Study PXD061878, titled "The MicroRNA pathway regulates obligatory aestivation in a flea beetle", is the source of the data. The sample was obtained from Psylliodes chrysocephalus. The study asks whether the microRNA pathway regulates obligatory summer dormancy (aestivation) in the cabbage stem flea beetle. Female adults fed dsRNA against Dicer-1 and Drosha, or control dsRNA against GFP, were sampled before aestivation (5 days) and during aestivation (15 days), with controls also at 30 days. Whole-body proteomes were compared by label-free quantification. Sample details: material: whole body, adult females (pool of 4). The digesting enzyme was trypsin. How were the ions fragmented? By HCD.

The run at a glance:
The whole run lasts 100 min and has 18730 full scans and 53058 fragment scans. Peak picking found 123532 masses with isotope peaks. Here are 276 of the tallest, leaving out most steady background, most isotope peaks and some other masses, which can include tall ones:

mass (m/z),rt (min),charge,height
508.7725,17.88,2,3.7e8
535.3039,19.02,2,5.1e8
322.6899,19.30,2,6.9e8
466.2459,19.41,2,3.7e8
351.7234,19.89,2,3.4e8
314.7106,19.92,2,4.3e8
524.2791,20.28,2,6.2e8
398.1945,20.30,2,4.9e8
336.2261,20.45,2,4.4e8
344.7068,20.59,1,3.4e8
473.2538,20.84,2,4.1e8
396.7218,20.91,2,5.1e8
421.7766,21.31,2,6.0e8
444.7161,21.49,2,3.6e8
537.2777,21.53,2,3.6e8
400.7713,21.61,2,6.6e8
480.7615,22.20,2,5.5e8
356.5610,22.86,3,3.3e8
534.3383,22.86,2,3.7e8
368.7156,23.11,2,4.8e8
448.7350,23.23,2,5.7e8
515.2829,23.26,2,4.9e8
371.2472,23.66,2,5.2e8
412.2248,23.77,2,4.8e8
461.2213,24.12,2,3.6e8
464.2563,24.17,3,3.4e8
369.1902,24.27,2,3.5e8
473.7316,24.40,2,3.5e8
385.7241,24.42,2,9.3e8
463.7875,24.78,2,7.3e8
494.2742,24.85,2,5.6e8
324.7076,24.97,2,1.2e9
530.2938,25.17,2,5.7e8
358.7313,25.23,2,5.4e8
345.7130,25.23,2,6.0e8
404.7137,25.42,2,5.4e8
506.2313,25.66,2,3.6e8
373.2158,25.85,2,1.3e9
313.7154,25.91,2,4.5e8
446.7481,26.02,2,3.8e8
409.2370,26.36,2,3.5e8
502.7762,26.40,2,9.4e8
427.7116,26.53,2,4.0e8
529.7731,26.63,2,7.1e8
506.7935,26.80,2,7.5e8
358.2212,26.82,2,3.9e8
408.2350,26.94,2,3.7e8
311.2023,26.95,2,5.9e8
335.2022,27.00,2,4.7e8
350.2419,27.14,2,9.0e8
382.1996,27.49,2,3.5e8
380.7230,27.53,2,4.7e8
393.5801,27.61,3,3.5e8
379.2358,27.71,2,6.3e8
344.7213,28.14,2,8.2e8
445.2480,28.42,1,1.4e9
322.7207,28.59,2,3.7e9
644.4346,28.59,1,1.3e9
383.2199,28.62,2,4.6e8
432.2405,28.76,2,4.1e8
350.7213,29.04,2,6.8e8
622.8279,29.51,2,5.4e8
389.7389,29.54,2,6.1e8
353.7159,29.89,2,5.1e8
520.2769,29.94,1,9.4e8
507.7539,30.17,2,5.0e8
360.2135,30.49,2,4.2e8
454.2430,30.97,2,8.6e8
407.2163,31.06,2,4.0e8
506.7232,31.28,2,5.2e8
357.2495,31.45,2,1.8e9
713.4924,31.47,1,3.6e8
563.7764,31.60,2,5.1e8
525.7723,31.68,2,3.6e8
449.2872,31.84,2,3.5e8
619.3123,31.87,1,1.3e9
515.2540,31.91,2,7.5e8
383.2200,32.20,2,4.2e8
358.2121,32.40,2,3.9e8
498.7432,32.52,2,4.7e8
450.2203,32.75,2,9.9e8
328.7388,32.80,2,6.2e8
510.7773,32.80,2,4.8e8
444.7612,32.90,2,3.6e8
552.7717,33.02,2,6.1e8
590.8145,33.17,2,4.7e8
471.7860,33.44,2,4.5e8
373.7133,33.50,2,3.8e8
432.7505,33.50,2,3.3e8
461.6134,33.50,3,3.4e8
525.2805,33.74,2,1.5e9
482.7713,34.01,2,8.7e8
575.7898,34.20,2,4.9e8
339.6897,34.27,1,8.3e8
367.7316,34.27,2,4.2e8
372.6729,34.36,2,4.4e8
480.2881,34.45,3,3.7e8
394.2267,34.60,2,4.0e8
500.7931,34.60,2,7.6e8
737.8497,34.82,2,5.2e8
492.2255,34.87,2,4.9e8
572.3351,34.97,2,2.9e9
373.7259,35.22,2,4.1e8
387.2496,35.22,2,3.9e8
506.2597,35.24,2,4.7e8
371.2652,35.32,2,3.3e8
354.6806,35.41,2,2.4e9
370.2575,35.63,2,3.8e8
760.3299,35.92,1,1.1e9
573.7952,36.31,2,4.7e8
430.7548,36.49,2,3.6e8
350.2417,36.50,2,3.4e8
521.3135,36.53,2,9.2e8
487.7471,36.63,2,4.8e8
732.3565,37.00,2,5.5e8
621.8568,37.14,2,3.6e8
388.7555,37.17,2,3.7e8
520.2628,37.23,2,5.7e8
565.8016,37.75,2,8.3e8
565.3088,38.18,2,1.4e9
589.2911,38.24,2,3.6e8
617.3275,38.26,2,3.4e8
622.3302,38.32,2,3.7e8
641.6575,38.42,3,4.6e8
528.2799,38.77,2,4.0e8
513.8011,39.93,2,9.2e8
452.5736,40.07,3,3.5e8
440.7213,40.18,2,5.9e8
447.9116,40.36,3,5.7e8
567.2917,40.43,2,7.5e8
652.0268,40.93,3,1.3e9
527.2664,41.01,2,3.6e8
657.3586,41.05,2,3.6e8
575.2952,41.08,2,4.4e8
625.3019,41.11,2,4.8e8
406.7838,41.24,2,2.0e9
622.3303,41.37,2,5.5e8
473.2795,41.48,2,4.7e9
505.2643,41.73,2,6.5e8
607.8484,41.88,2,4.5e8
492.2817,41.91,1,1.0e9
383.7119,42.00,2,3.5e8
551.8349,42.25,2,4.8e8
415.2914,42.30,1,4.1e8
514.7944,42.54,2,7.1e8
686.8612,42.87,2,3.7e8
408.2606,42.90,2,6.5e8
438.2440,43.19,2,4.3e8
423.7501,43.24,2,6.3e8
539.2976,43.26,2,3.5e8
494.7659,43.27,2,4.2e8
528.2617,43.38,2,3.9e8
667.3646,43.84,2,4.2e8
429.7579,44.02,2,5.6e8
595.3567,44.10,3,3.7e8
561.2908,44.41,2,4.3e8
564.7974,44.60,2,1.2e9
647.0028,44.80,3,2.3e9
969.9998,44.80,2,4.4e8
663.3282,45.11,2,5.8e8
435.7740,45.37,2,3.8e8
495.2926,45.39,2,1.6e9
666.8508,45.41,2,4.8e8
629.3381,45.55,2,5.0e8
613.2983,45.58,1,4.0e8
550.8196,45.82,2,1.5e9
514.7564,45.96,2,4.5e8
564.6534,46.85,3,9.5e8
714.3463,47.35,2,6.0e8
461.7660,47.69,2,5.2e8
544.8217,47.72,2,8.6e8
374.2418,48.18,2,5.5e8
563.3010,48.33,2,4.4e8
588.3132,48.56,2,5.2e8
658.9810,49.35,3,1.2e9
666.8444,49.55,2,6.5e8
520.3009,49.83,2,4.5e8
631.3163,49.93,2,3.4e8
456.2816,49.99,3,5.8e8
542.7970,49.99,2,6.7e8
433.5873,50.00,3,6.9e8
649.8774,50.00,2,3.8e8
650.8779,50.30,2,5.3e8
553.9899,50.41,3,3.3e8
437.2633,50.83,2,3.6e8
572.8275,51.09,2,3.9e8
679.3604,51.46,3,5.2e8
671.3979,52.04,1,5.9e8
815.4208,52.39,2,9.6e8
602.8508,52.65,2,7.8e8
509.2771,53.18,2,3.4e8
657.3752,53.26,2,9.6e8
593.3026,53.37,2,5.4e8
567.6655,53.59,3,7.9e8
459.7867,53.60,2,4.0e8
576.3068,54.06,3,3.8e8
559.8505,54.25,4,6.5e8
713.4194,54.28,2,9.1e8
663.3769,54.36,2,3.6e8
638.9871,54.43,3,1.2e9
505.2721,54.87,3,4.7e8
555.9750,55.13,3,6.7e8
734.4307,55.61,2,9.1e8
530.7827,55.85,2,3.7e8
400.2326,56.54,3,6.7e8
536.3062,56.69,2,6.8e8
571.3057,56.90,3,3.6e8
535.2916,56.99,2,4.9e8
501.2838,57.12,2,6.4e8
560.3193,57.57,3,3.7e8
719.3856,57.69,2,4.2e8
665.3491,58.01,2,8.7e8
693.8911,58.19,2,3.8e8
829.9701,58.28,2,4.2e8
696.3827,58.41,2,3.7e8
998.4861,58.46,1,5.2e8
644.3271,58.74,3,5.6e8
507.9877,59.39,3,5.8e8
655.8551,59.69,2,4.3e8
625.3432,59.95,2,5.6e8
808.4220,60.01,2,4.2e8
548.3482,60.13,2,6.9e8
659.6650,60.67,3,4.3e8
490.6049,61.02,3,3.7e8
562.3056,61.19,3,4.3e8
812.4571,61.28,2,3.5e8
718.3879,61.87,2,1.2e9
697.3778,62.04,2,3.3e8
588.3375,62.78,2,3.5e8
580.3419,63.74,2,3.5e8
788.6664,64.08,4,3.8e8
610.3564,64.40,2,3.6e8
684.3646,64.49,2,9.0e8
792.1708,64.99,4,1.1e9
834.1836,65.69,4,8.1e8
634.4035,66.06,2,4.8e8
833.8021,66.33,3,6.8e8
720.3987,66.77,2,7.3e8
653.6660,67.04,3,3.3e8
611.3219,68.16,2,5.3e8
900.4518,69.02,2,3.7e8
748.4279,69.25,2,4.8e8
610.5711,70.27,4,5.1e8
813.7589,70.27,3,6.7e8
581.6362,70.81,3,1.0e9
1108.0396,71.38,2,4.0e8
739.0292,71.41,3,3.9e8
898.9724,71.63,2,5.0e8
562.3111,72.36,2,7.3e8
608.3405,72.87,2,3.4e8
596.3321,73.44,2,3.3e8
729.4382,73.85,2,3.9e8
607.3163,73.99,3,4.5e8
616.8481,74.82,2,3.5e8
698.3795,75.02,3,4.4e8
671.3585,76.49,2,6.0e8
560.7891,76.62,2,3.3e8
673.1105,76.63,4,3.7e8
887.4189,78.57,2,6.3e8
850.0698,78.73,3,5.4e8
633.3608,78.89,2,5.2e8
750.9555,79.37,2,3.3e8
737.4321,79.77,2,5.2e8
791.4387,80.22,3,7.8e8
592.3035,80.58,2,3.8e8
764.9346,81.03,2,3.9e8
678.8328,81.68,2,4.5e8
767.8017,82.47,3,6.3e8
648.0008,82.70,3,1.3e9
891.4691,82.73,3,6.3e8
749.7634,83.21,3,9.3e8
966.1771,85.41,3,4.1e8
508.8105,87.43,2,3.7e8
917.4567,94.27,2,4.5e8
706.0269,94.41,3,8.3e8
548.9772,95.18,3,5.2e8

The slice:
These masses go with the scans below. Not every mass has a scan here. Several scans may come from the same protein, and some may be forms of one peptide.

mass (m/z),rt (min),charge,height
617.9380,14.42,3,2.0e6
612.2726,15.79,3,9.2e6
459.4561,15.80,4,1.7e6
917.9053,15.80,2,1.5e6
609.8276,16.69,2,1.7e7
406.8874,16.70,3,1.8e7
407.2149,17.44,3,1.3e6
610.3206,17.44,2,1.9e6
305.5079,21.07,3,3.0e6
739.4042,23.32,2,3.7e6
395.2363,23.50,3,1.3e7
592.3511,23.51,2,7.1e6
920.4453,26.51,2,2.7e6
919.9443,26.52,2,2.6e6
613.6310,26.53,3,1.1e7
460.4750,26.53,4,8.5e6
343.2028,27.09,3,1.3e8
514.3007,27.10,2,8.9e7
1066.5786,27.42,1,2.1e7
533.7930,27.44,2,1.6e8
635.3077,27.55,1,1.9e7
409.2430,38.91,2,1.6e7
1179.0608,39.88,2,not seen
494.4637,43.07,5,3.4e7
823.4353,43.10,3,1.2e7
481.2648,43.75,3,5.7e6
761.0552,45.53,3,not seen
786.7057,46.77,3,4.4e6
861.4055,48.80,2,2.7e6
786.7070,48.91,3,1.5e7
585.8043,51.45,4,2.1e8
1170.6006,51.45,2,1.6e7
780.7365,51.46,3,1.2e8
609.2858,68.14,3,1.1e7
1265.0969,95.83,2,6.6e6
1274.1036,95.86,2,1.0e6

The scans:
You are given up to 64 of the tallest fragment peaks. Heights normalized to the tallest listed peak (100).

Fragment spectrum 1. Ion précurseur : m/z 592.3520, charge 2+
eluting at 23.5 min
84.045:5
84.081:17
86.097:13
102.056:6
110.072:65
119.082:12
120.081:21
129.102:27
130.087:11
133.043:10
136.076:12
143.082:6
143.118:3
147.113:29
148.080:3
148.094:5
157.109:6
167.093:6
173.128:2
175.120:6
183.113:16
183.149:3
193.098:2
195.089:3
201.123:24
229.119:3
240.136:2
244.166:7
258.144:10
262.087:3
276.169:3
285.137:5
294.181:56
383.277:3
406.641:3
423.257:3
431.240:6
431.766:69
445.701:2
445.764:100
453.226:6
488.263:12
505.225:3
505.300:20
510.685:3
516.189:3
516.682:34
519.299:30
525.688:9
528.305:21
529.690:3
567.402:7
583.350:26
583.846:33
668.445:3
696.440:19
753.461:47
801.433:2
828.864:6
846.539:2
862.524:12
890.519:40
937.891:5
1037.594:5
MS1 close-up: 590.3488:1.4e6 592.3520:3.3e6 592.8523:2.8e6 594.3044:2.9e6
Peak annotations: y1 +K (147.11), y2 +F (294.18), y3 +H (431.24), y4 +G (488.26), y7 +ALE (801.43), b3 +RII (383.28), b5 +AL (567.40), b6 +E (696.44), b7 +G (753.46), b8 +H (890.52), b8^2+ (445.76), b9 +F (1037.59), b9^2+ (519.30), y1-H2O (129.10), y1-NH3 (130.09), y2-H2O (276.17), y9-H2O^2+ (505.30), a6 (668.45), a8 (862.52), precursor-H2O^2+ (583.35), int. GH-CO (167.09), int. GH (195.09), int. HF (285.14), imm E-H2O (84.05), imm K-NH3 (84.08), imm L/I (86.10), imm E (102.06), imm H (110.07), imm F (120.08)
Likeliest peptide: RIIALEGHFK
Confidence in the match: high

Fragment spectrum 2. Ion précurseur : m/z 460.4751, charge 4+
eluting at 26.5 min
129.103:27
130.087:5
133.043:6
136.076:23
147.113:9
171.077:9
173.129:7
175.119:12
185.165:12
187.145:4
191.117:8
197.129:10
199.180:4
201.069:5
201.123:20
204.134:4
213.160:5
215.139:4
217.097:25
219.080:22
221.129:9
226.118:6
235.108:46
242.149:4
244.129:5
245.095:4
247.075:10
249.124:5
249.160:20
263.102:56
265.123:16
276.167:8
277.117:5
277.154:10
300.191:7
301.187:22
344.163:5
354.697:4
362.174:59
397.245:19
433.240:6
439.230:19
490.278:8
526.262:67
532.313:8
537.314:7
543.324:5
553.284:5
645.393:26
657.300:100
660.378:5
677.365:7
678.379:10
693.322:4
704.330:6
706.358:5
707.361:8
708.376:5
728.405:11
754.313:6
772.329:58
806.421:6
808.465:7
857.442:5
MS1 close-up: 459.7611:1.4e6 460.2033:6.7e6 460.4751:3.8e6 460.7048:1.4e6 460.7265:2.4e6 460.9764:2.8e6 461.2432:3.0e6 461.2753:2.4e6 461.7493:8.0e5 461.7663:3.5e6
Peak annotations: y1 +K (147.11), y2 +G (204.13), y3 +P (301.19), y5 +NK (543.32), y7 +AN (728.41), y8 +E (857.44), y10^2+ +TF (553.28), b2 +MD (247.08), y1-H2O (129.10), y1-NH3 (130.09), a2 (219.08)
Likeliest peptide: MDMDKITFEANNKPGK
Confidence in the match: fairly high
Apparently also in the isolation window: FDMSYTR (2+), giving y1 (175.12), b2 (263.10), y2 (276.17), y3 (439.23), y4 (526.26), y5 (657.30), y6 (772.33)

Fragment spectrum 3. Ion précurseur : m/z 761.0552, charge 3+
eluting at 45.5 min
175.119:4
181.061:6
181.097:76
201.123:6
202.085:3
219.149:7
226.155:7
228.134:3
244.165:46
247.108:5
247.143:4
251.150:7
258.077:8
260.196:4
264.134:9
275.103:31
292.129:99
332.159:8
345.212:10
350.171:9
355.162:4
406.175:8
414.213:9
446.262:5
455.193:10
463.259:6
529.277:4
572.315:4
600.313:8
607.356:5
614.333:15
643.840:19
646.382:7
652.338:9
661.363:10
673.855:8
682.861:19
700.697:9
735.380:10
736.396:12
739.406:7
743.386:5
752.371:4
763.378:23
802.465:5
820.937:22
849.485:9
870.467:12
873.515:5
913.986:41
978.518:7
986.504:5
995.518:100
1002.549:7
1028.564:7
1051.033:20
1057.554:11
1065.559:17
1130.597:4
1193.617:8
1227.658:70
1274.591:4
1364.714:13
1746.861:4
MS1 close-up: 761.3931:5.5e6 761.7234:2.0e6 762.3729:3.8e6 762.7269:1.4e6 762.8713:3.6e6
Peak annotations: y2 +PK (244.17), y3 +T (345.21), y4 +T (446.26), y6 +SL (646.38), y8 +GV (802.47), y9 +A (873.52), y10 +E (1002.55), y11 +Q (1130.60), y12 +P (1227.66), y12^2+ (614.33), y13 +H (1364.71), y13^2+ (682.86), y14^2+ +L (739.41), y15^2+ +Y (820.94), y16^2+ +V (870.47), y17^2+ +S (913.99), y18^2+ +Y (995.52), b2 +YQ (292.13), b3 +Y (455.19), y2-H2O (226.16), y13-H2O^2+ (673.86), y18-H2O^2+ (986.50), y19-NH3^2+ (1051.03), b2-NH3 (275.10), a2 (264.13), int. SL (201.12), int. AGV (228.13), int. LH (251.15), int. YSV-H2O (332.16), int. YSV (350.17), int. PQE (355.16), int. YLH (414.21)
Likeliest peptide: YQYSVYLHPQEAGVSLTTPK
Confidence in the match: high

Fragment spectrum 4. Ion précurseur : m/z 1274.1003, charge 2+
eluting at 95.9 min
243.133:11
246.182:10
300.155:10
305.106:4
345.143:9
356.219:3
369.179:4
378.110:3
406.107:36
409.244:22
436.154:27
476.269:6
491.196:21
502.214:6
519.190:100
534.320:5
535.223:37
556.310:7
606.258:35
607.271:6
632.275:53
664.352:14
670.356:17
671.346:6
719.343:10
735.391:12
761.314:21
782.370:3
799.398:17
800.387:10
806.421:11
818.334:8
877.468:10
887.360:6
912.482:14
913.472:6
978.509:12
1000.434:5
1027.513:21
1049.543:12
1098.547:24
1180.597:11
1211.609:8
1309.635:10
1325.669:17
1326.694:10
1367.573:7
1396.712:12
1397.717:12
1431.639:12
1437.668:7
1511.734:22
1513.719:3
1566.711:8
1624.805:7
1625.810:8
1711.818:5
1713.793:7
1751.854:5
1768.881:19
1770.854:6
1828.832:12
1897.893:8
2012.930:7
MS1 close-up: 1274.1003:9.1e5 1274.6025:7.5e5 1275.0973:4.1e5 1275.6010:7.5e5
Peak annotations: y2 +VK (246.18), y3 +Y (409.24), y4 +F (556.31), y5 +N (670.36), y6 +E (799.40), y7 +I (912.48), y8 +D (1027.51), y9 +A (1098.55), y11 +NL (1325.67), y12 +A (1396.71), y13 +D (1511.73), y14 +L (1624.81), y16 +GS (1768.88), y17 +E (1897.89), y6-NH3 (782.37), y16-NH3 (1751.85), b13-NH3 (1431.64), int. LEG (300.16), int. LLE (356.22), y12 M+1 (1397.72), y14 M+1 (1625.81)
Likeliest peptide: C(+57.02)DFLLEGSLDANLADIENFYVK with an M+1 precursor
Confidence in the match: medium

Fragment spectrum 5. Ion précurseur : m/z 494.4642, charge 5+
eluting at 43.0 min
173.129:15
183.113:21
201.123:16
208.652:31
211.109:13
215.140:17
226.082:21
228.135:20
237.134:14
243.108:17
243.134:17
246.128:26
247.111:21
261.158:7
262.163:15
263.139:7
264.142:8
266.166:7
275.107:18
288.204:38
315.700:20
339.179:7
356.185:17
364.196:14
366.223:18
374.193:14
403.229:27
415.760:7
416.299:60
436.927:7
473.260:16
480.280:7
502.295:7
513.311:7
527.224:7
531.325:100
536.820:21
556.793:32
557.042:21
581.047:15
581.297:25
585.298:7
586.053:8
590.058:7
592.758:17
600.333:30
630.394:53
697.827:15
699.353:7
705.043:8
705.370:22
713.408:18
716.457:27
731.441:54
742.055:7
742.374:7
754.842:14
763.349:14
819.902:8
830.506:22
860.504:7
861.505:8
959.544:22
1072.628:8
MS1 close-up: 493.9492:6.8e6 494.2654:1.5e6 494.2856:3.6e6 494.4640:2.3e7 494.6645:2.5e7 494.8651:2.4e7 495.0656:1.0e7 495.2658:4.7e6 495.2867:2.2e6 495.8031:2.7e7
Peak annotations: y3 +LRK (416.30), y3^2+ (208.65), y4 +D (531.33), y4^2+ (266.17), y5 +V (630.39), y5^2+ (315.70), y6 +T (731.44), y6^2+ (366.22), y7 +V (830.51), y7^2+ (415.76), y8 +E (959.54), y8^2+ (480.28), y9 +L (1072.63), y9^2+ (536.82), y11^3+ +HV (436.93), y18^3+ (705.04), b2 +IN (228.14), b14^2+ (819.90), y4-H2O (513.31), b2-NH3 (211.11), int. VT-CO (173.13), int. VT-H2O (183.11), int. VT (201.12), int. LE-CO (215.14), int. HV (237.13), int. NQ (243.11), int. LE (243.13)
Likeliest peptide: INQNDADKFNHVLEVTVDLRK
Confidence in the match: high

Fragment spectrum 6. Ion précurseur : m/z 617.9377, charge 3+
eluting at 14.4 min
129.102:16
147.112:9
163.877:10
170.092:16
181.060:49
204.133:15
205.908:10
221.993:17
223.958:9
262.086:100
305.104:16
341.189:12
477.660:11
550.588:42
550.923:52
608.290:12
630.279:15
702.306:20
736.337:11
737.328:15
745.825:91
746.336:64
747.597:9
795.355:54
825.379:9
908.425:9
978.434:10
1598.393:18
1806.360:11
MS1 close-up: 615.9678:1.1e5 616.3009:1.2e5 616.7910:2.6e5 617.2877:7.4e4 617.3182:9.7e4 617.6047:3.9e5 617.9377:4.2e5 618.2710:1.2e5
Peak annotations: y1 +K (147.11), y2 +G (204.13), y3 +H (341.19), y6 +HEE (736.34), y8 +TA (908.43), y11^2+ +TSY (630.28), y13^2+ +GS (702.31), y14^2+ +S (745.83), y15^2+ +V (795.36), b2 +NM(+15.99) (262.09), y1-H2O (129.10), y14-NH3^2+ (737.33)
Likeliest peptide: NM(+15.99)VSGSTSYTAHEEHGK with an M+1 precursor
Confidence in the match: high

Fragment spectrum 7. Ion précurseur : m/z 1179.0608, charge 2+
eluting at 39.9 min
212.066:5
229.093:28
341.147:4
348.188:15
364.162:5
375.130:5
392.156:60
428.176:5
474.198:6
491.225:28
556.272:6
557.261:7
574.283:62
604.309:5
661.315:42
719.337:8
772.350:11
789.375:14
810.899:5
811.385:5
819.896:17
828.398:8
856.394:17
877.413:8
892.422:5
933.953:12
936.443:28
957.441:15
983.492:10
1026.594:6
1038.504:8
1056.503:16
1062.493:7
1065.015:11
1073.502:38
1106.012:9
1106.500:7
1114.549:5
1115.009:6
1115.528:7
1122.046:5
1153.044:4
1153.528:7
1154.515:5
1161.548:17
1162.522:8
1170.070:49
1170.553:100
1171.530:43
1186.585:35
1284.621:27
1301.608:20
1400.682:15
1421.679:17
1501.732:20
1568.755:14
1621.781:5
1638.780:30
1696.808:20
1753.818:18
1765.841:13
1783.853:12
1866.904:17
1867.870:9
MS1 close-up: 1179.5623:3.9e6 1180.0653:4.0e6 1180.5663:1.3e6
Peak annotations: y3 +NSK (348.19), y5 +PE (574.28), y6 +S (661.32), y7 +Q (789.38), y8 +F (936.44), y9 +H (1073.50), y10 +I (1186.59), y11 +D (1301.61), y12 +V (1400.68), y13 +T (1501.73), y14 +H (1638.78), y14^2+ (819.90), y15 +D (1753.82), y15^2+ (877.41), y16 +L (1866.90), y16^2+ (933.95), y17^2+ +V (983.49), y18^2+ +Y (1065.02), y19^2+ +N (1122.05), b2 +NN (229.09), b3 +Y (392.16), b4 +V (491.23), b5 +L (604.31), b6 +D (719.34), b7 +H (856.39), b8 +T (957.44), b9 +V (1056.50), b10 +D (1171.53), b11 +I (1284.62), b12 +H (1421.68), b13 +F (1568.76), b14 +Q (1696.81), b15 +S (1783.85), b15^2+ (892.42), b18^2+ +PEN (1062.49), b19^2+ +S (1106.01), y5-H2O (556.27), y5-NH3 (557.26), y7-NH3 (772.35), y14-H2O^2+ (810.90), y14-NH3^2+ (811.39), b2-NH3 (212.07), b3-NH3 (375.13), b4-NH3 (474.20), b9-H2O (1038.50), b10-H2O (1153.53), b10-NH3 (1154.52), b15-H2O (1765.84), a3 (364.16), a7 (828.40), precursor-NH3^2+ (1170.55), int. PEN (341.15), int. SPEN (428.18)
Likeliest peptide: NNYVLDHTVDIHFQSPENSK
Confidence in the match: high

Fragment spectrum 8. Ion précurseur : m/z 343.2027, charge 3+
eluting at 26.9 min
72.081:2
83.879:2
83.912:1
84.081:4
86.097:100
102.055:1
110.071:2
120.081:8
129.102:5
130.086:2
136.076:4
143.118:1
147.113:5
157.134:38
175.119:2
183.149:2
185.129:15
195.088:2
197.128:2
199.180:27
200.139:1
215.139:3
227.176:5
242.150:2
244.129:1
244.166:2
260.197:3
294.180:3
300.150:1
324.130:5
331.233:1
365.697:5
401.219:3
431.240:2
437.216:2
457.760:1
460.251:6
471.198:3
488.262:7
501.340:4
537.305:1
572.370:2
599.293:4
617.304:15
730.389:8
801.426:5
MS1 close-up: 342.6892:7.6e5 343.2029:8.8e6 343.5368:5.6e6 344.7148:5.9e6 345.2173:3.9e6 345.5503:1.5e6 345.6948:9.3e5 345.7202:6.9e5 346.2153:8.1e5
Compared with scan 1, this peptide measures about 156.10 Da lighter. Recurring here: scan 1's y1, y2, y3, y4 and y7. Moved by the same mass: scan 1's b3 to 227.18 (b2 here).
Peak annotations: y1 +K (147.11), y2 +F (294.18), y3 +H (431.24), y4 +G (488.26), y5 +E (617.30), y6 +L (730.39), y6^2+ (365.70), y7 +A (801.43), y7^2+ (401.22), y8^2+ +I (457.76), b2 +II (227.18), y1-H2O (129.10), y1-NH3 (130.09), y5-H2O (599.29), y5-H2O^2+ (300.15), a2 (199.18), int. IA-CO (157.13), int. IA (185.13), int. GH (195.09), int. EGH (324.13), int. LEGH (437.22), int. EGHF (471.20), imm K-NH3 (84.08), imm L/I (86.10), imm E (102.06), imm H (110.07), imm F (120.08)
Likeliest peptide: IIALEGHFK
Confidence in the match: high

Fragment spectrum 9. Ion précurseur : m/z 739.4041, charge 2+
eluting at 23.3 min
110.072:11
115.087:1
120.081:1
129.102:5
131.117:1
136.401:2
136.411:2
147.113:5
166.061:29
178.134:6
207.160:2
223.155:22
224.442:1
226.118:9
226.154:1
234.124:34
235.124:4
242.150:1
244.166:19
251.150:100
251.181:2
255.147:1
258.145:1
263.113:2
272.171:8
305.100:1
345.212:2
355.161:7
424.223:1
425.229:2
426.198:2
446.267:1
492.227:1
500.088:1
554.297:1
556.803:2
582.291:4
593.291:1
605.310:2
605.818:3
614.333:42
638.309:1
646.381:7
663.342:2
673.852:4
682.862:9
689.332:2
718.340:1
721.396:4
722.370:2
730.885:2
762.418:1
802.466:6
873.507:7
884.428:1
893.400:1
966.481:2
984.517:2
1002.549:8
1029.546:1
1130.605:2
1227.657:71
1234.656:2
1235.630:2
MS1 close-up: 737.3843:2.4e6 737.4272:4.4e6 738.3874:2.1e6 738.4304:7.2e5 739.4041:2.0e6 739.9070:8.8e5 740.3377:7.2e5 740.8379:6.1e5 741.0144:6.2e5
Relative to scan 3, this peptide measures about 803.35 Da lighter. The peaks in common include that scan's y6, y8, y9, y10, y11, y12, y12^2+ and y13^2+.
Peak annotations: y1 +K (147.11), y2 +P (244.17), y3 +T (345.21), y4 +T (446.27), y6 +SL (646.38), y8 +GV (802.47), y9 +A (873.51), y10 +E (1002.55), y11 +Q (1130.61), y12 +P (1227.66), y12^2+ (614.33), y13^2+ +H (682.86), b2 +LH (251.15), b5 +PQE (605.31), b12 (1234.66), y1-H2O (129.10), y2-H2O (226.15), y11-H2O^2+ (556.80), y12-NH3^2+ (605.82), y13-H2O^2+ (673.85), a2 (223.16), precursor-NH3^2+ (730.89), int. PQ (226.12), int. PQE (355.16), int. PQEA (426.20), int. PQEAGV (582.29), imm H (110.07)
Likeliest peptide: LHPQEAGVSLTTPK
Confidence in the match: high

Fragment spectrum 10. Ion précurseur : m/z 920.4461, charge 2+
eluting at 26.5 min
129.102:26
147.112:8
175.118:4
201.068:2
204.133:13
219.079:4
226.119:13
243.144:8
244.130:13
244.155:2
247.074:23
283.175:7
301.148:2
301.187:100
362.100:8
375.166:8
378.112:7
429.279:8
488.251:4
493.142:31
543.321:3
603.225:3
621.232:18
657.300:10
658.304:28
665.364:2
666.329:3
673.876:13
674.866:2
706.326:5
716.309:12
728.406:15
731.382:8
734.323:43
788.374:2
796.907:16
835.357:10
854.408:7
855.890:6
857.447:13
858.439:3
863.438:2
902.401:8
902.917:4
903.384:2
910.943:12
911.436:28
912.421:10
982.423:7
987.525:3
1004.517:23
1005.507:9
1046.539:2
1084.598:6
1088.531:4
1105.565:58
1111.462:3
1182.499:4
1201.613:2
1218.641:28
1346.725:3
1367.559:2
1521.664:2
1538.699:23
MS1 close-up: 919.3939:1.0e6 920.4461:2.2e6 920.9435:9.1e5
Peak annotations: y1 +K (147.11), y2 +G (204.13), y3 +P (301.19), y4 +K (429.28), y5 +N (543.32), y7 +AN (728.41), y8 +E (857.45), y9 +F (1004.52), y10 +T (1105.57), y11 +I (1218.64), y12 +K (1346.73), y12^2+ (673.88), y13^2+ +D (731.38), y14^2+ +M (796.91), y15^2+ +D (854.41), b2 +MD (247.07), b3 +M (378.11), b4 +D (493.14), b5 +K (621.23), b6 +I (734.32), b7 +T (835.36), b8 +F (982.42), b9 +E (1111.46), b10 +A (1182.50), b13 +NNK (1538.70), y1-H2O (129.10), y3-H2O (283.18), y10-NH3 (1088.53), y11-NH3 (1201.61), y12-NH3^2+ (665.36), b5-H2O (603.23), b6-H2O (716.31), b13-NH3 (1521.66), a2 (219.08), a6 (706.33), precursor-H2O^2+ (910.94), precursor-NH3^2+ (911.44), int. NK (243.14), int. DK (244.13), int. DMD (362.10), int. MDK (375.17), int. MDKI (488.25)
Likeliest peptide: MDMDKITFEANNKPGK with an M+1 precursor
Confidence in the match: high

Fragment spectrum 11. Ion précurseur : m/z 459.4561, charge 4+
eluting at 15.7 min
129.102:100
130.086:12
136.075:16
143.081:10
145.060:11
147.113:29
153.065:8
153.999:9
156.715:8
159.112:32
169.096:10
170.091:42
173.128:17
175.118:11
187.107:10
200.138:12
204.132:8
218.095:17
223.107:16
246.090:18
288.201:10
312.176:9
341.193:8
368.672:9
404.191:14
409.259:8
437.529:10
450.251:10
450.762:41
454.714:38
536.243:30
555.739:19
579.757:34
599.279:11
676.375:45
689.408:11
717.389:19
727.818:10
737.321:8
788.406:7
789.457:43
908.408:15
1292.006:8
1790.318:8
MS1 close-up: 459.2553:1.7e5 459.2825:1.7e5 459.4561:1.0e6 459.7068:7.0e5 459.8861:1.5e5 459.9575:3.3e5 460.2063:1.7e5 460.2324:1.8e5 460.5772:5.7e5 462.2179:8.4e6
Peak annotations: y1 +K (147.11), y2 +G (204.13), y3 +H (341.19), y5 +EE (599.28), y6^2+ +H (368.67), y7^2+ +A (404.19), y8^2+ +T (454.71), y9^2+ +Y (536.24), y10^2+ +S (579.76), b2 +NM (246.09), y1-H2O (129.10), y1-NH3 (130.09), y2-NH3 (187.11), y14-NH3^2+ (737.32), a2 (218.10), imm Y (136.08)
Likeliest peptide: NMVSGSTSYTAHEEHGK
Confidence in the match: high

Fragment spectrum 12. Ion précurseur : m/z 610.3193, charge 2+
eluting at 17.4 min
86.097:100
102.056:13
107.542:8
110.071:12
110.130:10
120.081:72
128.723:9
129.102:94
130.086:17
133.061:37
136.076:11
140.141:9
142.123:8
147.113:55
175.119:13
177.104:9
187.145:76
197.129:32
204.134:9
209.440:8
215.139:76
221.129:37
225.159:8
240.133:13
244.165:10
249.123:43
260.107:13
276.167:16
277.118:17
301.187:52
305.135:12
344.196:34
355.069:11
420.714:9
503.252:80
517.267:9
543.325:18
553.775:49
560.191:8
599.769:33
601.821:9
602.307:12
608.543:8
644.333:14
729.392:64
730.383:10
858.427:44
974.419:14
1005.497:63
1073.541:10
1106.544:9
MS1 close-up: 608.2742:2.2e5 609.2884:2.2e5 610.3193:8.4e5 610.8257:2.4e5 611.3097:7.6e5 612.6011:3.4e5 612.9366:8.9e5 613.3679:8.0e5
Against scan 2, the neutral mass is about 619.25 Da lighter. The peaks in common include that scan's y1, y2, y3 and y5.
Peak annotations: y1 +K (147.11), y2 +G (204.13), y3 +P (301.19), y5 +NK (543.33), y7 +AN(+0.98) (729.39), y8 +E (858.43), y9 +F (1005.50), y9^2+ (503.25), y10 +T (1106.54), y10^2+ (553.78), b2 +IT (215.14), y1-H2O (129.10), y1-NH3 (130.09), y8-H2O^2+ (420.71), b2-H2O (197.13), b3-H2O (344.20), a2 (187.15), int. TF-CO (221.13), int. TF (249.12), int. FE (277.12), imm L/I (86.10), imm E (102.06), imm F (120.08)
Likeliest peptide: ITFEAN(+0.98)NKPGK
Confidence in the match: fairly high

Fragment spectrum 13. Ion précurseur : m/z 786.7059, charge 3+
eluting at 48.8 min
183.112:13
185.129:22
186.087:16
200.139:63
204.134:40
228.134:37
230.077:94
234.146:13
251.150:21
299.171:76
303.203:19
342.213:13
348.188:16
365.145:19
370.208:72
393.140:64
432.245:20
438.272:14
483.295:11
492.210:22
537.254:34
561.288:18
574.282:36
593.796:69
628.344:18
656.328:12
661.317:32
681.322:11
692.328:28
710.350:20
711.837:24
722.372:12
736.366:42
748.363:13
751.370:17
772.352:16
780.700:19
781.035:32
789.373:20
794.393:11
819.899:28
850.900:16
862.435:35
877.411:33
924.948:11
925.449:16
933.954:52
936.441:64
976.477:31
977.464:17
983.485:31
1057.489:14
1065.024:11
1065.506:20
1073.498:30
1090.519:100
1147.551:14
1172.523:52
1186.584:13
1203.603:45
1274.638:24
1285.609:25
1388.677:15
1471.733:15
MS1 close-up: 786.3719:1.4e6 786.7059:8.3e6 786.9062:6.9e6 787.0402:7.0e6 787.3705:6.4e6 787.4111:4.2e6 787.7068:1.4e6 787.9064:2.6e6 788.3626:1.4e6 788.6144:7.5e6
Relative to scan 7, this peptide measures about 0.99 Da heavier. The peaks in common include that scan's y8, y9, y10, y14^2+, y15^2+, y16^2+, y17^2+ and y18^2+. Shifted by that mass: scan 7's b2 to 230.08, b3 to 393.14, b4 to 492.21, b9 to 1057.49, b10 to 1172.52.
Peak annotations: y2 +SK (234.15), y3 +N (348.19), y5 +PE (574.28), y6 +S (661.32), y7 +Q (789.37), y8 +F (936.44), y9 +H (1073.50), y9^2+ (537.25), y10 +I (1186.58), y10^2+ (593.80), y13^2+ +TVD (751.37), y14^2+ +H (819.90), y15^2+ +D (877.41), y16^2+ +L (933.95), y17^2+ +V (983.49), y18^2+ +Y (1065.02), y18^3+ (710.35), b2 +NN(+0.98) (230.08), b3 +Y (393.14), b4 +V (492.21), b9 (1057.49), b10 +D (1172.52), b11 +I (1285.61), b12^2+ +H (711.84), y7-NH3 (772.35), y12-NH3^2+ (692.33), y16-H2O^2+ (924.95), a3 (365.15), precursor-H2O^3+ (780.70), precursor-NH3^3+ (781.04), int. IH (251.15), y16-H2O^2+ M+1 (925.45)
Likeliest peptide: NN(+0.98)YVLDHTVDIHFQSPENSK
Confidence in the match: low
Other possibilities: N(+0.98)NYVLDHTVDIHFQSPENSK - low
Same sequence; the site is what is uncertain.

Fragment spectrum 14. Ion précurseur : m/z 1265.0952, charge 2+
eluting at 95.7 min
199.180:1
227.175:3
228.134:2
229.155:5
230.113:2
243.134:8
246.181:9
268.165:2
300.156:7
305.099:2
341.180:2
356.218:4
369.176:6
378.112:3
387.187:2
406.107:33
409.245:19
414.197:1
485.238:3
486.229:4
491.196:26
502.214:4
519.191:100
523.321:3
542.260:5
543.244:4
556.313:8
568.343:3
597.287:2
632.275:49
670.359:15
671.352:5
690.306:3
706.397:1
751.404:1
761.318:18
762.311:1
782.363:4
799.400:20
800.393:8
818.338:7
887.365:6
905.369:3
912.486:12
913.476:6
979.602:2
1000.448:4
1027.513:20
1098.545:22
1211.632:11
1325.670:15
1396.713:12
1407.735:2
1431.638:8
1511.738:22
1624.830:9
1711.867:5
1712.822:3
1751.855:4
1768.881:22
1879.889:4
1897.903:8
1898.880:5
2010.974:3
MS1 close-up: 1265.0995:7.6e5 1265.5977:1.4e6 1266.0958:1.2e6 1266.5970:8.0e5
Peak annotations: y2 +VK (246.18), y3 +Y (409.25), y4 +F (556.31), y5 +N (670.36), y6 +E (799.40), y7 +I (912.49), y8 +D (1027.51), y9 +A (1098.55), y10 +L (1211.63), y11 +N (1325.67), y12 +A (1396.71), y13 +D (1511.74), y14 +L (1624.83), y15 +S (1711.87), y16 +G (1768.88), y17 +E (1897.90), b3 +C(+39.99)DF (406.11), b4 +L (519.19), b5 +L (632.28), b6 +E (761.32), b7 +G (818.34), b8 +S (905.37), b13 (1431.64), y2-NH3 (229.16), y6-NH3 (782.36), y16-NH3 (1751.86), y17-H2O (1879.89), b8-H2O (887.37), b9-H2O (1000.45), a3 (378.11), a4 (491.20), int. LL-CO (199.18), int. LL (227.18), int. NL (228.13), int. LE (243.13), int. LEG (300.16), int. LLE (356.22), int. LEGS (387.19), int. LDAN (414.20)
Likeliest peptide: C(+39.99)DFLLEGSLDANLADIENFYVK
Confidence in the match: medium

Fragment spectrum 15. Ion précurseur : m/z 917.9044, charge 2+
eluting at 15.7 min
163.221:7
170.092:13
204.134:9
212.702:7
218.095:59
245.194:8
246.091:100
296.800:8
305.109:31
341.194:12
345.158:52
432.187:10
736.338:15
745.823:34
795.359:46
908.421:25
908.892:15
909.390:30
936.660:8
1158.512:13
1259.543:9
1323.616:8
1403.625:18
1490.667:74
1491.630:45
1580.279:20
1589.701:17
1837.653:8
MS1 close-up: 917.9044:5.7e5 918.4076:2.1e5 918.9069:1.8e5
Same neutral mass as scan 11, at another charge and at about the same time. Recurring here: scan 11's b2, y2 and y3.
Peak annotations: y2 +GK (204.13), y3 +H (341.19), y6 +HEE (736.34), y8 +TA (908.42), y10 +SY (1158.51), y11 +T (1259.54), y13 +GS (1403.63), y14 +S (1490.67), y14^2+ (745.82), y15 +V (1589.70), y15^2+ (795.36), b2 +NM (246.09), b3 +V (345.16), b4 +S (432.19), a2 (218.10), precursor-H2O^2+ (908.89), precursor-NH3^2+ (909.39)
Likeliest peptide: NMVSGSTSYTAHEEHGK
Confidence in the match: high

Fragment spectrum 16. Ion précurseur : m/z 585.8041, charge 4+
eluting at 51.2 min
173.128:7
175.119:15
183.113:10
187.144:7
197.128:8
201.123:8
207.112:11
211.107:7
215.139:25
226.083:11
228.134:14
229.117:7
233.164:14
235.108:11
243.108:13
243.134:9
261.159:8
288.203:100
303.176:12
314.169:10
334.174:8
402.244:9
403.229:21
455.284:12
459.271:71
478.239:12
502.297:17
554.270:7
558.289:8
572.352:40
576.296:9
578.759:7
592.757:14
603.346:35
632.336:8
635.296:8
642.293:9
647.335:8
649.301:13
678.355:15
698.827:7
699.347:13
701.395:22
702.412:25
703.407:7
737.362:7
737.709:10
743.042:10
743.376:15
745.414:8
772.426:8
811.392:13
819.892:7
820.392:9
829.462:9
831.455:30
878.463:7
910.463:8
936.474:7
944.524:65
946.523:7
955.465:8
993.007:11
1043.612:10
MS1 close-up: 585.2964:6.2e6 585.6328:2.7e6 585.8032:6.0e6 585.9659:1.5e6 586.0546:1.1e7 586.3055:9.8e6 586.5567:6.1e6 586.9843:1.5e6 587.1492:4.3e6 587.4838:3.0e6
Relative to scan 5, the neutral mass is about 128.10 Da lighter. Recurring here: that scan's b2 and b14^2+. Shifted by that mass: scan 5's y3 to 288.20 (y2 here), y4 to 403.23 (y3 here), y5 to 502.30 (y4 here), y6 to 603.35 (y5 here), y7 to 702.41 (y6 here).
Peak annotations: y1 +R (175.12), y2 +L (288.20), y3 +D (403.23), y4 +V (502.30), y5 +T (603.35), y6 +V (702.41), y7 +E (831.46), y9 +VL (1043.61), y15^2+ (878.46), y17^2+ +ND (993.01), y19^3+ +NQ (743.04), b2 +IN (228.13), b11^2+ (649.30), b12^2+ +V (698.83), b14^2+ +LE (819.89), b2-NH3 (211.11), int. VT-CO (173.13), int. VT-H2O (183.11), int. VT (201.12), int. LE-CO (215.14), int. EV (229.12), int. NQ (243.11), int. LE (243.13), y19^3+ M+1 (743.38), b14^2+ M+1 (820.39)
Likeliest peptide: INQNDADKFNHVLEVTVDLR
Confidence in the match: high

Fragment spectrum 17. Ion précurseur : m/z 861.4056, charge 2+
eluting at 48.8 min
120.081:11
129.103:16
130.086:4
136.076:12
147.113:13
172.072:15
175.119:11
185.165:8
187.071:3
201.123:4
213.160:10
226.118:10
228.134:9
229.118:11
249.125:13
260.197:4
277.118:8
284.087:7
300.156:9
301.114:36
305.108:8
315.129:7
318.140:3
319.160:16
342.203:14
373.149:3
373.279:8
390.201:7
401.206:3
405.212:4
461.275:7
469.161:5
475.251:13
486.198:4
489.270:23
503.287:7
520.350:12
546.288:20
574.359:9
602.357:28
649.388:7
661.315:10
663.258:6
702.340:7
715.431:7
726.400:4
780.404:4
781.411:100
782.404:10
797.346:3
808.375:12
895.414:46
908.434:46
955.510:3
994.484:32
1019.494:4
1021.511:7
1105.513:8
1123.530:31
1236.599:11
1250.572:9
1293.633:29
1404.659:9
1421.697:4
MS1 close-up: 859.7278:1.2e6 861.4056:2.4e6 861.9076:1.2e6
Peak annotations: y1 +K (147.11), y3 +GD (319.16), y5 +GV (475.25), y6 +A (546.29), y7 +D (661.32), y9 +SF (895.41), y10 +V (994.48), y11 +E (1123.53), y12 +L (1236.60), y13 +G (1293.63), y14 +Q (1421.70), b2 +NG (172.07), b3 +E (301.11), b5 +QG (486.20), y1-H2O (129.10), y1-NH3 (130.09), y4-NH3 (401.21), y11-H2O (1105.51), y14-NH3 (1404.66), y14-H2O^2+ (702.34), b3-NH3 (284.09), int. GE (187.07), int. EV-CO (201.12), int. AGV (228.13), int. EV (229.12), int. GLE (300.16), int. GEQ (315.13), int. LEV (342.20), imm F (120.08)
Likeliest peptide: NGEQGLEVSFDAGVGDK
Confidence in the match: high

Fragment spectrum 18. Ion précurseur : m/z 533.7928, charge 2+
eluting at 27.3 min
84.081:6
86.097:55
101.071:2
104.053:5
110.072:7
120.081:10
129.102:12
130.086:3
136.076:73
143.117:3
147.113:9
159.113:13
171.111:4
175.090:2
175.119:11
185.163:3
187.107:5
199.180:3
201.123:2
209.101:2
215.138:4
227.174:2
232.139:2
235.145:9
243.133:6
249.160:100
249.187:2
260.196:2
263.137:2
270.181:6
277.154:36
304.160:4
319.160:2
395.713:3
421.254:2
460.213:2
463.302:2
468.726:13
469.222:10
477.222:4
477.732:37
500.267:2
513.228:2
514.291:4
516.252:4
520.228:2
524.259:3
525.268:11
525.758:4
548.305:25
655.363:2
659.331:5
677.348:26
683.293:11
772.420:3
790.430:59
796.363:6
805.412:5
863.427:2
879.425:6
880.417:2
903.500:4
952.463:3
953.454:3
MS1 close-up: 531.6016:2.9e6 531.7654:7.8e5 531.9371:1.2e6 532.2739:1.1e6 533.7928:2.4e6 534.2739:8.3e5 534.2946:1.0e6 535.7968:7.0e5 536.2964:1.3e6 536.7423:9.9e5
Peak annotations: y1 +K (147.11), y2 +L (260.20), y6 (548.31), y7 +E (677.35), y8 +I (790.43), y8^2+ (395.71), y9 +I (903.50), b2 +YI (277.15), y1-H2O (129.10), y1-NH3 (130.09), y7-H2O (659.33), y8-H2O (772.42), a2 (249.16), int. II-CO (199.18), int. SL (201.12), int. IE-CO (215.14), int. II (227.17), int. IE (243.13), imm K-NH3 (84.08), imm L/I (86.10), imm Y (136.08)
Likeliest peptide: YIIEGSGSLK
Confidence in the match: high

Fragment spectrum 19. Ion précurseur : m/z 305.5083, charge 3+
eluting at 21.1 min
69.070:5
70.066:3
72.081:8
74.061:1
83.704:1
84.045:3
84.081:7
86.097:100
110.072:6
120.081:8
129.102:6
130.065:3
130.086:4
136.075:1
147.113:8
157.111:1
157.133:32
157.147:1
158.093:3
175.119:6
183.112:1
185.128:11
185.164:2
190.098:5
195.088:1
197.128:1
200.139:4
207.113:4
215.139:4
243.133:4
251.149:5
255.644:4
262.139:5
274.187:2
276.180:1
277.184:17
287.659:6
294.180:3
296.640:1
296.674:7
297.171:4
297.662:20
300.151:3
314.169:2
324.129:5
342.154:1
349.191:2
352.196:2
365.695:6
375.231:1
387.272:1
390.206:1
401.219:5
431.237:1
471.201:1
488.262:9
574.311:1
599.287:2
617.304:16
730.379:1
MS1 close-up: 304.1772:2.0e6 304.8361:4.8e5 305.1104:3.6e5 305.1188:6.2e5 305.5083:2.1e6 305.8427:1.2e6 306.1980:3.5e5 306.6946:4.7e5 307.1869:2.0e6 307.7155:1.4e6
Compared with scan 8, the neutral mass is about 113.08 Da lighter. Recurring here: that scan's y1, y2, y3, y4, y5, y6, y6^2+ and y7^2+.
Peak annotations: y1 +K (147.11), y1^2+ (74.06), y2 +F (294.18), y3 +H (431.24), y4 +G (488.26), y5 +E (617.30), y6 +L (730.38), y6^2+ (365.70), y7^2+ +A (401.22), b2 +IA (185.13), y1-H2O (129.10), y1-NH3 (130.09), y5-H2O (599.29), y5-H2O^2+ (300.15), a2 (157.13), int. GH (195.09), int. LE-CO (215.14), int. LE (243.13), int. ALE (314.17), int. EGH (324.13), int. GHF (342.15), int. EGHF (471.20), imm E-H2O (84.05), imm K-NH3 (84.08), imm L/I (86.10), imm H (110.07), imm F (120.08)
Likeliest peptide: IALEGHFK
Confidence in the match: high

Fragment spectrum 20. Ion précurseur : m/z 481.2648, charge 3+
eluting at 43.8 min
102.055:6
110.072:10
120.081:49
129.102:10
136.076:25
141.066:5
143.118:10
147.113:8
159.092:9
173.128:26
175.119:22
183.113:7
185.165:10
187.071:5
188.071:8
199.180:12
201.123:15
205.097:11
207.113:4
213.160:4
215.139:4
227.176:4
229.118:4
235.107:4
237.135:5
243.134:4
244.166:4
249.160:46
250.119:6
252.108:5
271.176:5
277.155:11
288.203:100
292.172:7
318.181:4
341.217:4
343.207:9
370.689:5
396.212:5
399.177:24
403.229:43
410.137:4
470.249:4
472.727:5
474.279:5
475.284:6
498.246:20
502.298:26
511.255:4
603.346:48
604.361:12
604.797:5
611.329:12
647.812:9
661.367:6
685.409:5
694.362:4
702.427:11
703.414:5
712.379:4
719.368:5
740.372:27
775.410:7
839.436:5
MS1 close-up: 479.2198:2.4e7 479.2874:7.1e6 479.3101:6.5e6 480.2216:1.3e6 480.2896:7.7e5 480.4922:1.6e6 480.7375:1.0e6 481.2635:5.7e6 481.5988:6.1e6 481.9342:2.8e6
Compared with scan 16, the neutral mass is about 898.41 Da lighter. Shared peaks include that scan's y1, y2, y3, y4 and y5. Moved by the same mass, divided by the ion's charge: that scan's b14^2+ to 370.69 (b6^2+ here).
Peak annotations: y1 +R (175.12), y2 +L (288.20), y3 +D (403.23), y4 +V (502.30), y5 +T (603.35), b3 +FNH (399.18), b4 +V (498.25), b5 +L (611.33), b6 +E (740.37), b6^2+ (370.69), b7 +V (839.44), y2-NH3 (271.18), a4 (470.25), a6 (712.38), int. VT-CO (173.13), int. VT-H2O (183.11), int. VL-CO (185.17), int. VT (201.12), int. VL (213.16), int. LE-CO (215.14), int. EV (229.12), int. HV (237.14), int. LE (243.13), int. NH (252.11), imm E (102.06), imm H (110.07), imm F (120.08)
Likeliest peptide: FNHVLEVTVDLR
Confidence in the match: high

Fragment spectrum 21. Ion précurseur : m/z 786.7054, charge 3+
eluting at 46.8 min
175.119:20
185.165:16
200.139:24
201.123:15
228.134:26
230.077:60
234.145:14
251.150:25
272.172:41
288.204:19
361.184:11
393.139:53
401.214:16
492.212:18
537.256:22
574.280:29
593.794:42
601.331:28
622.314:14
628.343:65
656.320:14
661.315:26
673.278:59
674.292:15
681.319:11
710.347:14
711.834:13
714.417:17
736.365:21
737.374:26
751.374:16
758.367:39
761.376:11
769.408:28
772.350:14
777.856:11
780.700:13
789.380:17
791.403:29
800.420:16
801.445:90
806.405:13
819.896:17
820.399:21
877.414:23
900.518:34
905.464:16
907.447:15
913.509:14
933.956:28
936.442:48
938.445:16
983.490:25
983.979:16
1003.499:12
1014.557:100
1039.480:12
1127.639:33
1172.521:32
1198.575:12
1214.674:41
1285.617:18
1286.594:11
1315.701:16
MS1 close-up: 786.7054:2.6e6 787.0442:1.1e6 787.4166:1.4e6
Against scan 7, this peptide measures about 0.99 Da heavier. The peaks in common include scan 7's y5, y6, y7, y8, y14^2+, y15^2+, y16^2+ and y17^2+. Shifted by that mass: that scan's b2 to 230.08, b3 to 393.14, b4 to 492.21, b10 to 1172.52, b11 to 1285.62.
Peak annotations: y2 +SK (234.15), y5 +PEN (574.28), y6 +S (661.32), y7 +Q (789.38), y8 +F (936.44), y9^2+ +H (537.26), y10^2+ +I (593.79), y13^2+ +TVD (751.37), y14^2+ +H (819.90), y15^2+ +D (877.41), y16^2+ +L (933.96), y17^2+ +V (983.49), y18^3+ +Y (710.35), b2 +N(+0.98)N (230.08), b3 +Y (393.14), b4 +V (492.21), b10 (1172.52), b11 +I (1285.62), b12^2+ +H (711.83), y7-NH3 (772.35), b9-H2O (1039.48), precursor-H2O^3+ (780.70), y14^2+ M+1 (820.40)
Likeliest peptide: N(+0.98)NYVLDHTVDIHFQSPENSK
Confidence in the match: medium
Other possibilities: NN(+0.98)YVLDHTVDIHFQSPENSK - very low
Same sequence; the site is what is uncertain.

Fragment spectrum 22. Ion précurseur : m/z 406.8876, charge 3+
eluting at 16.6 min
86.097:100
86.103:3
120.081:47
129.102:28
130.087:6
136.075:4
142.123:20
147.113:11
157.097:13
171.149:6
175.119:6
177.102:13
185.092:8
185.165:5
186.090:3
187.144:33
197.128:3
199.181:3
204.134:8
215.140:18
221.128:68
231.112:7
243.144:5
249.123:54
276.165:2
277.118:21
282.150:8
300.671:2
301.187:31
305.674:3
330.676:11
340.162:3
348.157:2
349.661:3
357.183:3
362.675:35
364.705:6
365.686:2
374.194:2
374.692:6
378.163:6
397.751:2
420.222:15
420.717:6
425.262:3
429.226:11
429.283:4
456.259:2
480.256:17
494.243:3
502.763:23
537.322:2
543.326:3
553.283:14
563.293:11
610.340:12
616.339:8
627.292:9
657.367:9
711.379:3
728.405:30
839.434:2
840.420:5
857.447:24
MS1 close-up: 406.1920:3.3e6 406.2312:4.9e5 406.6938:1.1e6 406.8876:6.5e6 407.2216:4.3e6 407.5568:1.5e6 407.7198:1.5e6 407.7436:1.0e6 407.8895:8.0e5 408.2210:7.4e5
Compared with scan 12, this peptide measures about 0.98 Da lighter. The peaks in common include scan 12's b2, y1, y2, y3 and y5. Shifted by that mass, divided by the ion's charge: that scan's y7 to 728.41, y8 to 857.45, y9^2+ to 502.76, y10^2+ to 553.28.
Peak annotations: y1 +K (147.11), y2 +G (204.13), y3 +P (301.19), y4 +K (429.28), y5 +N (543.33), y6 +N (657.37), y7 +A (728.41), y7^2+ (364.71), y8 +E (857.45), y8^2+ (429.23), y9^2+ +F (502.76), y10^2+ +T (553.28), b2 +IT (215.14), y1-H2O (129.10), y1-NH3 (130.09), y7-NH3 (711.38), y8-H2O (839.43), y8-NH3 (840.42), y8-H2O^2+ (420.22), y8-NH3^2+ (420.72), y9-NH3^2+ (494.24), b2-H2O (197.13), a2 (187.14), int. TF-CO (221.13), int. TF-H2O (231.11), int. NK (243.14), int. TF (249.12), int. FE (277.12), int. FEA (348.16), int. TFE (378.16), imm L/I (86.10), imm F (120.08)
Likeliest peptide: ITFEANNKPGK
Confidence in the match: high

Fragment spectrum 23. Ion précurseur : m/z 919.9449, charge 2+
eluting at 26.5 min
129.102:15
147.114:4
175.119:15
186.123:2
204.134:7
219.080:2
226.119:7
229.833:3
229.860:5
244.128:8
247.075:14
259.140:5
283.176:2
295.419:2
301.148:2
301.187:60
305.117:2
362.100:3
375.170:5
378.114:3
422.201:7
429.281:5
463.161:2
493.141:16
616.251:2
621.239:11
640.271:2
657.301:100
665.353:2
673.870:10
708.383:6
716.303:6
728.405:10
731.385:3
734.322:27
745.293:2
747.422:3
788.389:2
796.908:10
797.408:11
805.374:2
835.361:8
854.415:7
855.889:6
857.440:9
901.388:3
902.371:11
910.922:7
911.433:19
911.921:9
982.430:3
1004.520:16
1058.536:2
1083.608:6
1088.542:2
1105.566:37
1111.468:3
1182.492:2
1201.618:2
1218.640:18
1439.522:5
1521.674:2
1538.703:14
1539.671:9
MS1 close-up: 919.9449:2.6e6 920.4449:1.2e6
The same neutral mass as scan 2, at another charge and at about the same time. Shared peaks include that scan's b2, y1, y2, y3, y7 and y8.
Peak annotations: y1 +K (147.11), y2 +G (204.13), y3 +P (301.19), y4 +K (429.28), y7 +ANN (728.41), y8 +E (857.44), y9 +F (1004.52), y10 +T (1105.57), y11 +I (1218.64), y12^2+ +K (673.87), y13^2+ +D (731.39), y14^2+ +M (796.91), y15^2+ +D (854.42), b2 +MD (247.08), b3 +M (378.11), b4 +D (493.14), b5 +K (621.24), b6 +I (734.32), b7 +T (835.36), b8 +F (982.43), b9 +E (1111.47), b13 (1538.70), y1-H2O (129.10), y2-H2O (186.12), y3-H2O (283.18), y10-NH3 (1088.54), y11-NH3 (1201.62), y12-NH3^2+ (665.35), y14-NH3^2+ (788.39), b6-H2O (716.30), b11-NH3^2+ (640.27), b13-NH3 (1521.67), a2 (219.08), precursor-H2O^2+ (910.92), precursor-NH3^2+ (911.43), int. DK (244.13), int. DMD (362.10), int. MDK (375.17), y14^2+ M+1 (797.41)
Likeliest peptide: MDMDKITFEANNKPGK
Confidence in the match: high

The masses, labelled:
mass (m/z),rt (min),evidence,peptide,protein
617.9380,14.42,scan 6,NM(+15.99)VSGSTSYTAHEEHGK with an M+1 precursor,Apolipophorin (A0A9P0CET2)
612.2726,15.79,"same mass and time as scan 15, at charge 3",NMVSGSTSYTAHEEHGK,Apolipophorin (A0A9P0CET2)
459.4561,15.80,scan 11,NMVSGSTSYTAHEEHGK,Apolipophorin (A0A9P0CET2)
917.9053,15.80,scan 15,NMVSGSTSYTAHEEHGK,Apolipophorin (A0A9P0CET2)
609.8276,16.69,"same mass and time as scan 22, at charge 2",ITFEANNKPGK,Apolipophorin (A0A9P0CET2)
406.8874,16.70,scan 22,ITFEANNKPGK,Apolipophorin (A0A9P0CET2)
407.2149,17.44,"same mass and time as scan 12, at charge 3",ITFEAN(+0.98)NKPGK,Apolipophorin (A0A9P0CET2)
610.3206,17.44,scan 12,ITFEAN(+0.98)NKPGK,Apolipophorin (A0A9P0CET2)
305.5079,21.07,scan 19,IALEGHFK,Apolipophorin (A0A9P0CET2)
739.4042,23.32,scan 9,LHPQEAGVSLTTPK,Apolipophorin (A0A9P0CET2)
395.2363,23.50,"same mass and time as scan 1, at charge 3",RIIALEGHFK,Apolipophorin (A0A9P0CET2)
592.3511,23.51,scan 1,RIIALEGHFK,Apolipophorin (A0A9P0CET2)
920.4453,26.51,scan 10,MDMDKITFEANNKPGK with an M+1 precursor,Apolipophorin (A0A9P0CET2)
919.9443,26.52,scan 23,MDMDKITFEANNKPGK,Apolipophorin (A0A9P0CET2)
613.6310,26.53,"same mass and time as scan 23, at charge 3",MDMDKITFEANNKPGK,Apolipophorin (A0A9P0CET2)
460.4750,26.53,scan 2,MDMDKITFEANNKPGK,Apolipophorin (A0A9P0CET2)
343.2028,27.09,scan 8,IIALEGHFK,Apolipophorin (A0A9P0CET2)
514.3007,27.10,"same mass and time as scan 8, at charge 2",IIALEGHFK,Apolipophorin (A0A9P0CET2)
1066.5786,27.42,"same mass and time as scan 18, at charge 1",YIIEGSGSLK,Apolipophorin (A0A9P0CET2)
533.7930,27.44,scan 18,YIIEGSGSLK,Apolipophorin (A0A9P0CET2)
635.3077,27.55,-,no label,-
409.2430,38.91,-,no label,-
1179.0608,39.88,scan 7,NNYVLDHTVDIHFQSPENSK,Apolipophorin (A0A9P0CET2)
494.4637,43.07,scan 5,INQNDADKFNHVLEVTVDLRK,Apolipophorin (A0A9P0CET2)
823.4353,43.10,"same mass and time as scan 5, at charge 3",INQNDADKFNHVLEVTVDLRK,Apolipophorin (A0A9P0CET2)
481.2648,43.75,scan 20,FNHVLEVTVDLR,Apolipophorin (A0A9P0CET2)
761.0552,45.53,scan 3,YQYSVYLHPQEAGVSLTTPK,Apolipophorin (A0A9P0CET2)
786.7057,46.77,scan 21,N(+0.98)NYVLDHTVDIHFQSPENSK (site uncertain),Apolipophorin (A0A9P0CET2)
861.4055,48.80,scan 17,NGEQGLEVSFDAGVGDK,Apolipophorin (A0A9P0CET2)
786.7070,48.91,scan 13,NN(+0.98)YVLDHTVDIHFQSPENSK (site uncertain),Apolipophorin (A0A9P0CET2)
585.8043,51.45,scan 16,INQNDADKFNHVLEVTVDLR,Apolipophorin (A0A9P0CET2)
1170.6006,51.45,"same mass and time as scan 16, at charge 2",INQNDADKFNHVLEVTVDLR,Apolipophorin (A0A9P0CET2)
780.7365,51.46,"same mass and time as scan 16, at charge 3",INQNDADKFNHVLEVTVDLR,Apolipophorin (A0A9P0CET2)
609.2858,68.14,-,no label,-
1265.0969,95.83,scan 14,C(+39.99)DFLLEGSLDANLADIENFYVK (uncertain),"Apolipophorin (A0A9P0CET2), if the peptide is right"
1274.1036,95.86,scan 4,C(+57.02)DFLLEGSLDANLADIENFYVK with an M+1 precursor (uncertain),"Apolipophorin (A0A9P0CET2), if the peptide is right"

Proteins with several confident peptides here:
- Scans 1, 2, 3, 5, 6, 7, 8, 9, 10, 11, 12, 13, 15, 16, 17, 18, 19, 20, 21, 22 and 23: 14 peptides of Apolipophorin (PSYICH_LOCUS3168, A0A9P0CET2). These scans cover residues 1937-1952, 1967-1993, 2015-2031, 2066-2086 and 2102-2151 of its 3356 residues. Scans 4 and 14 may belong here too.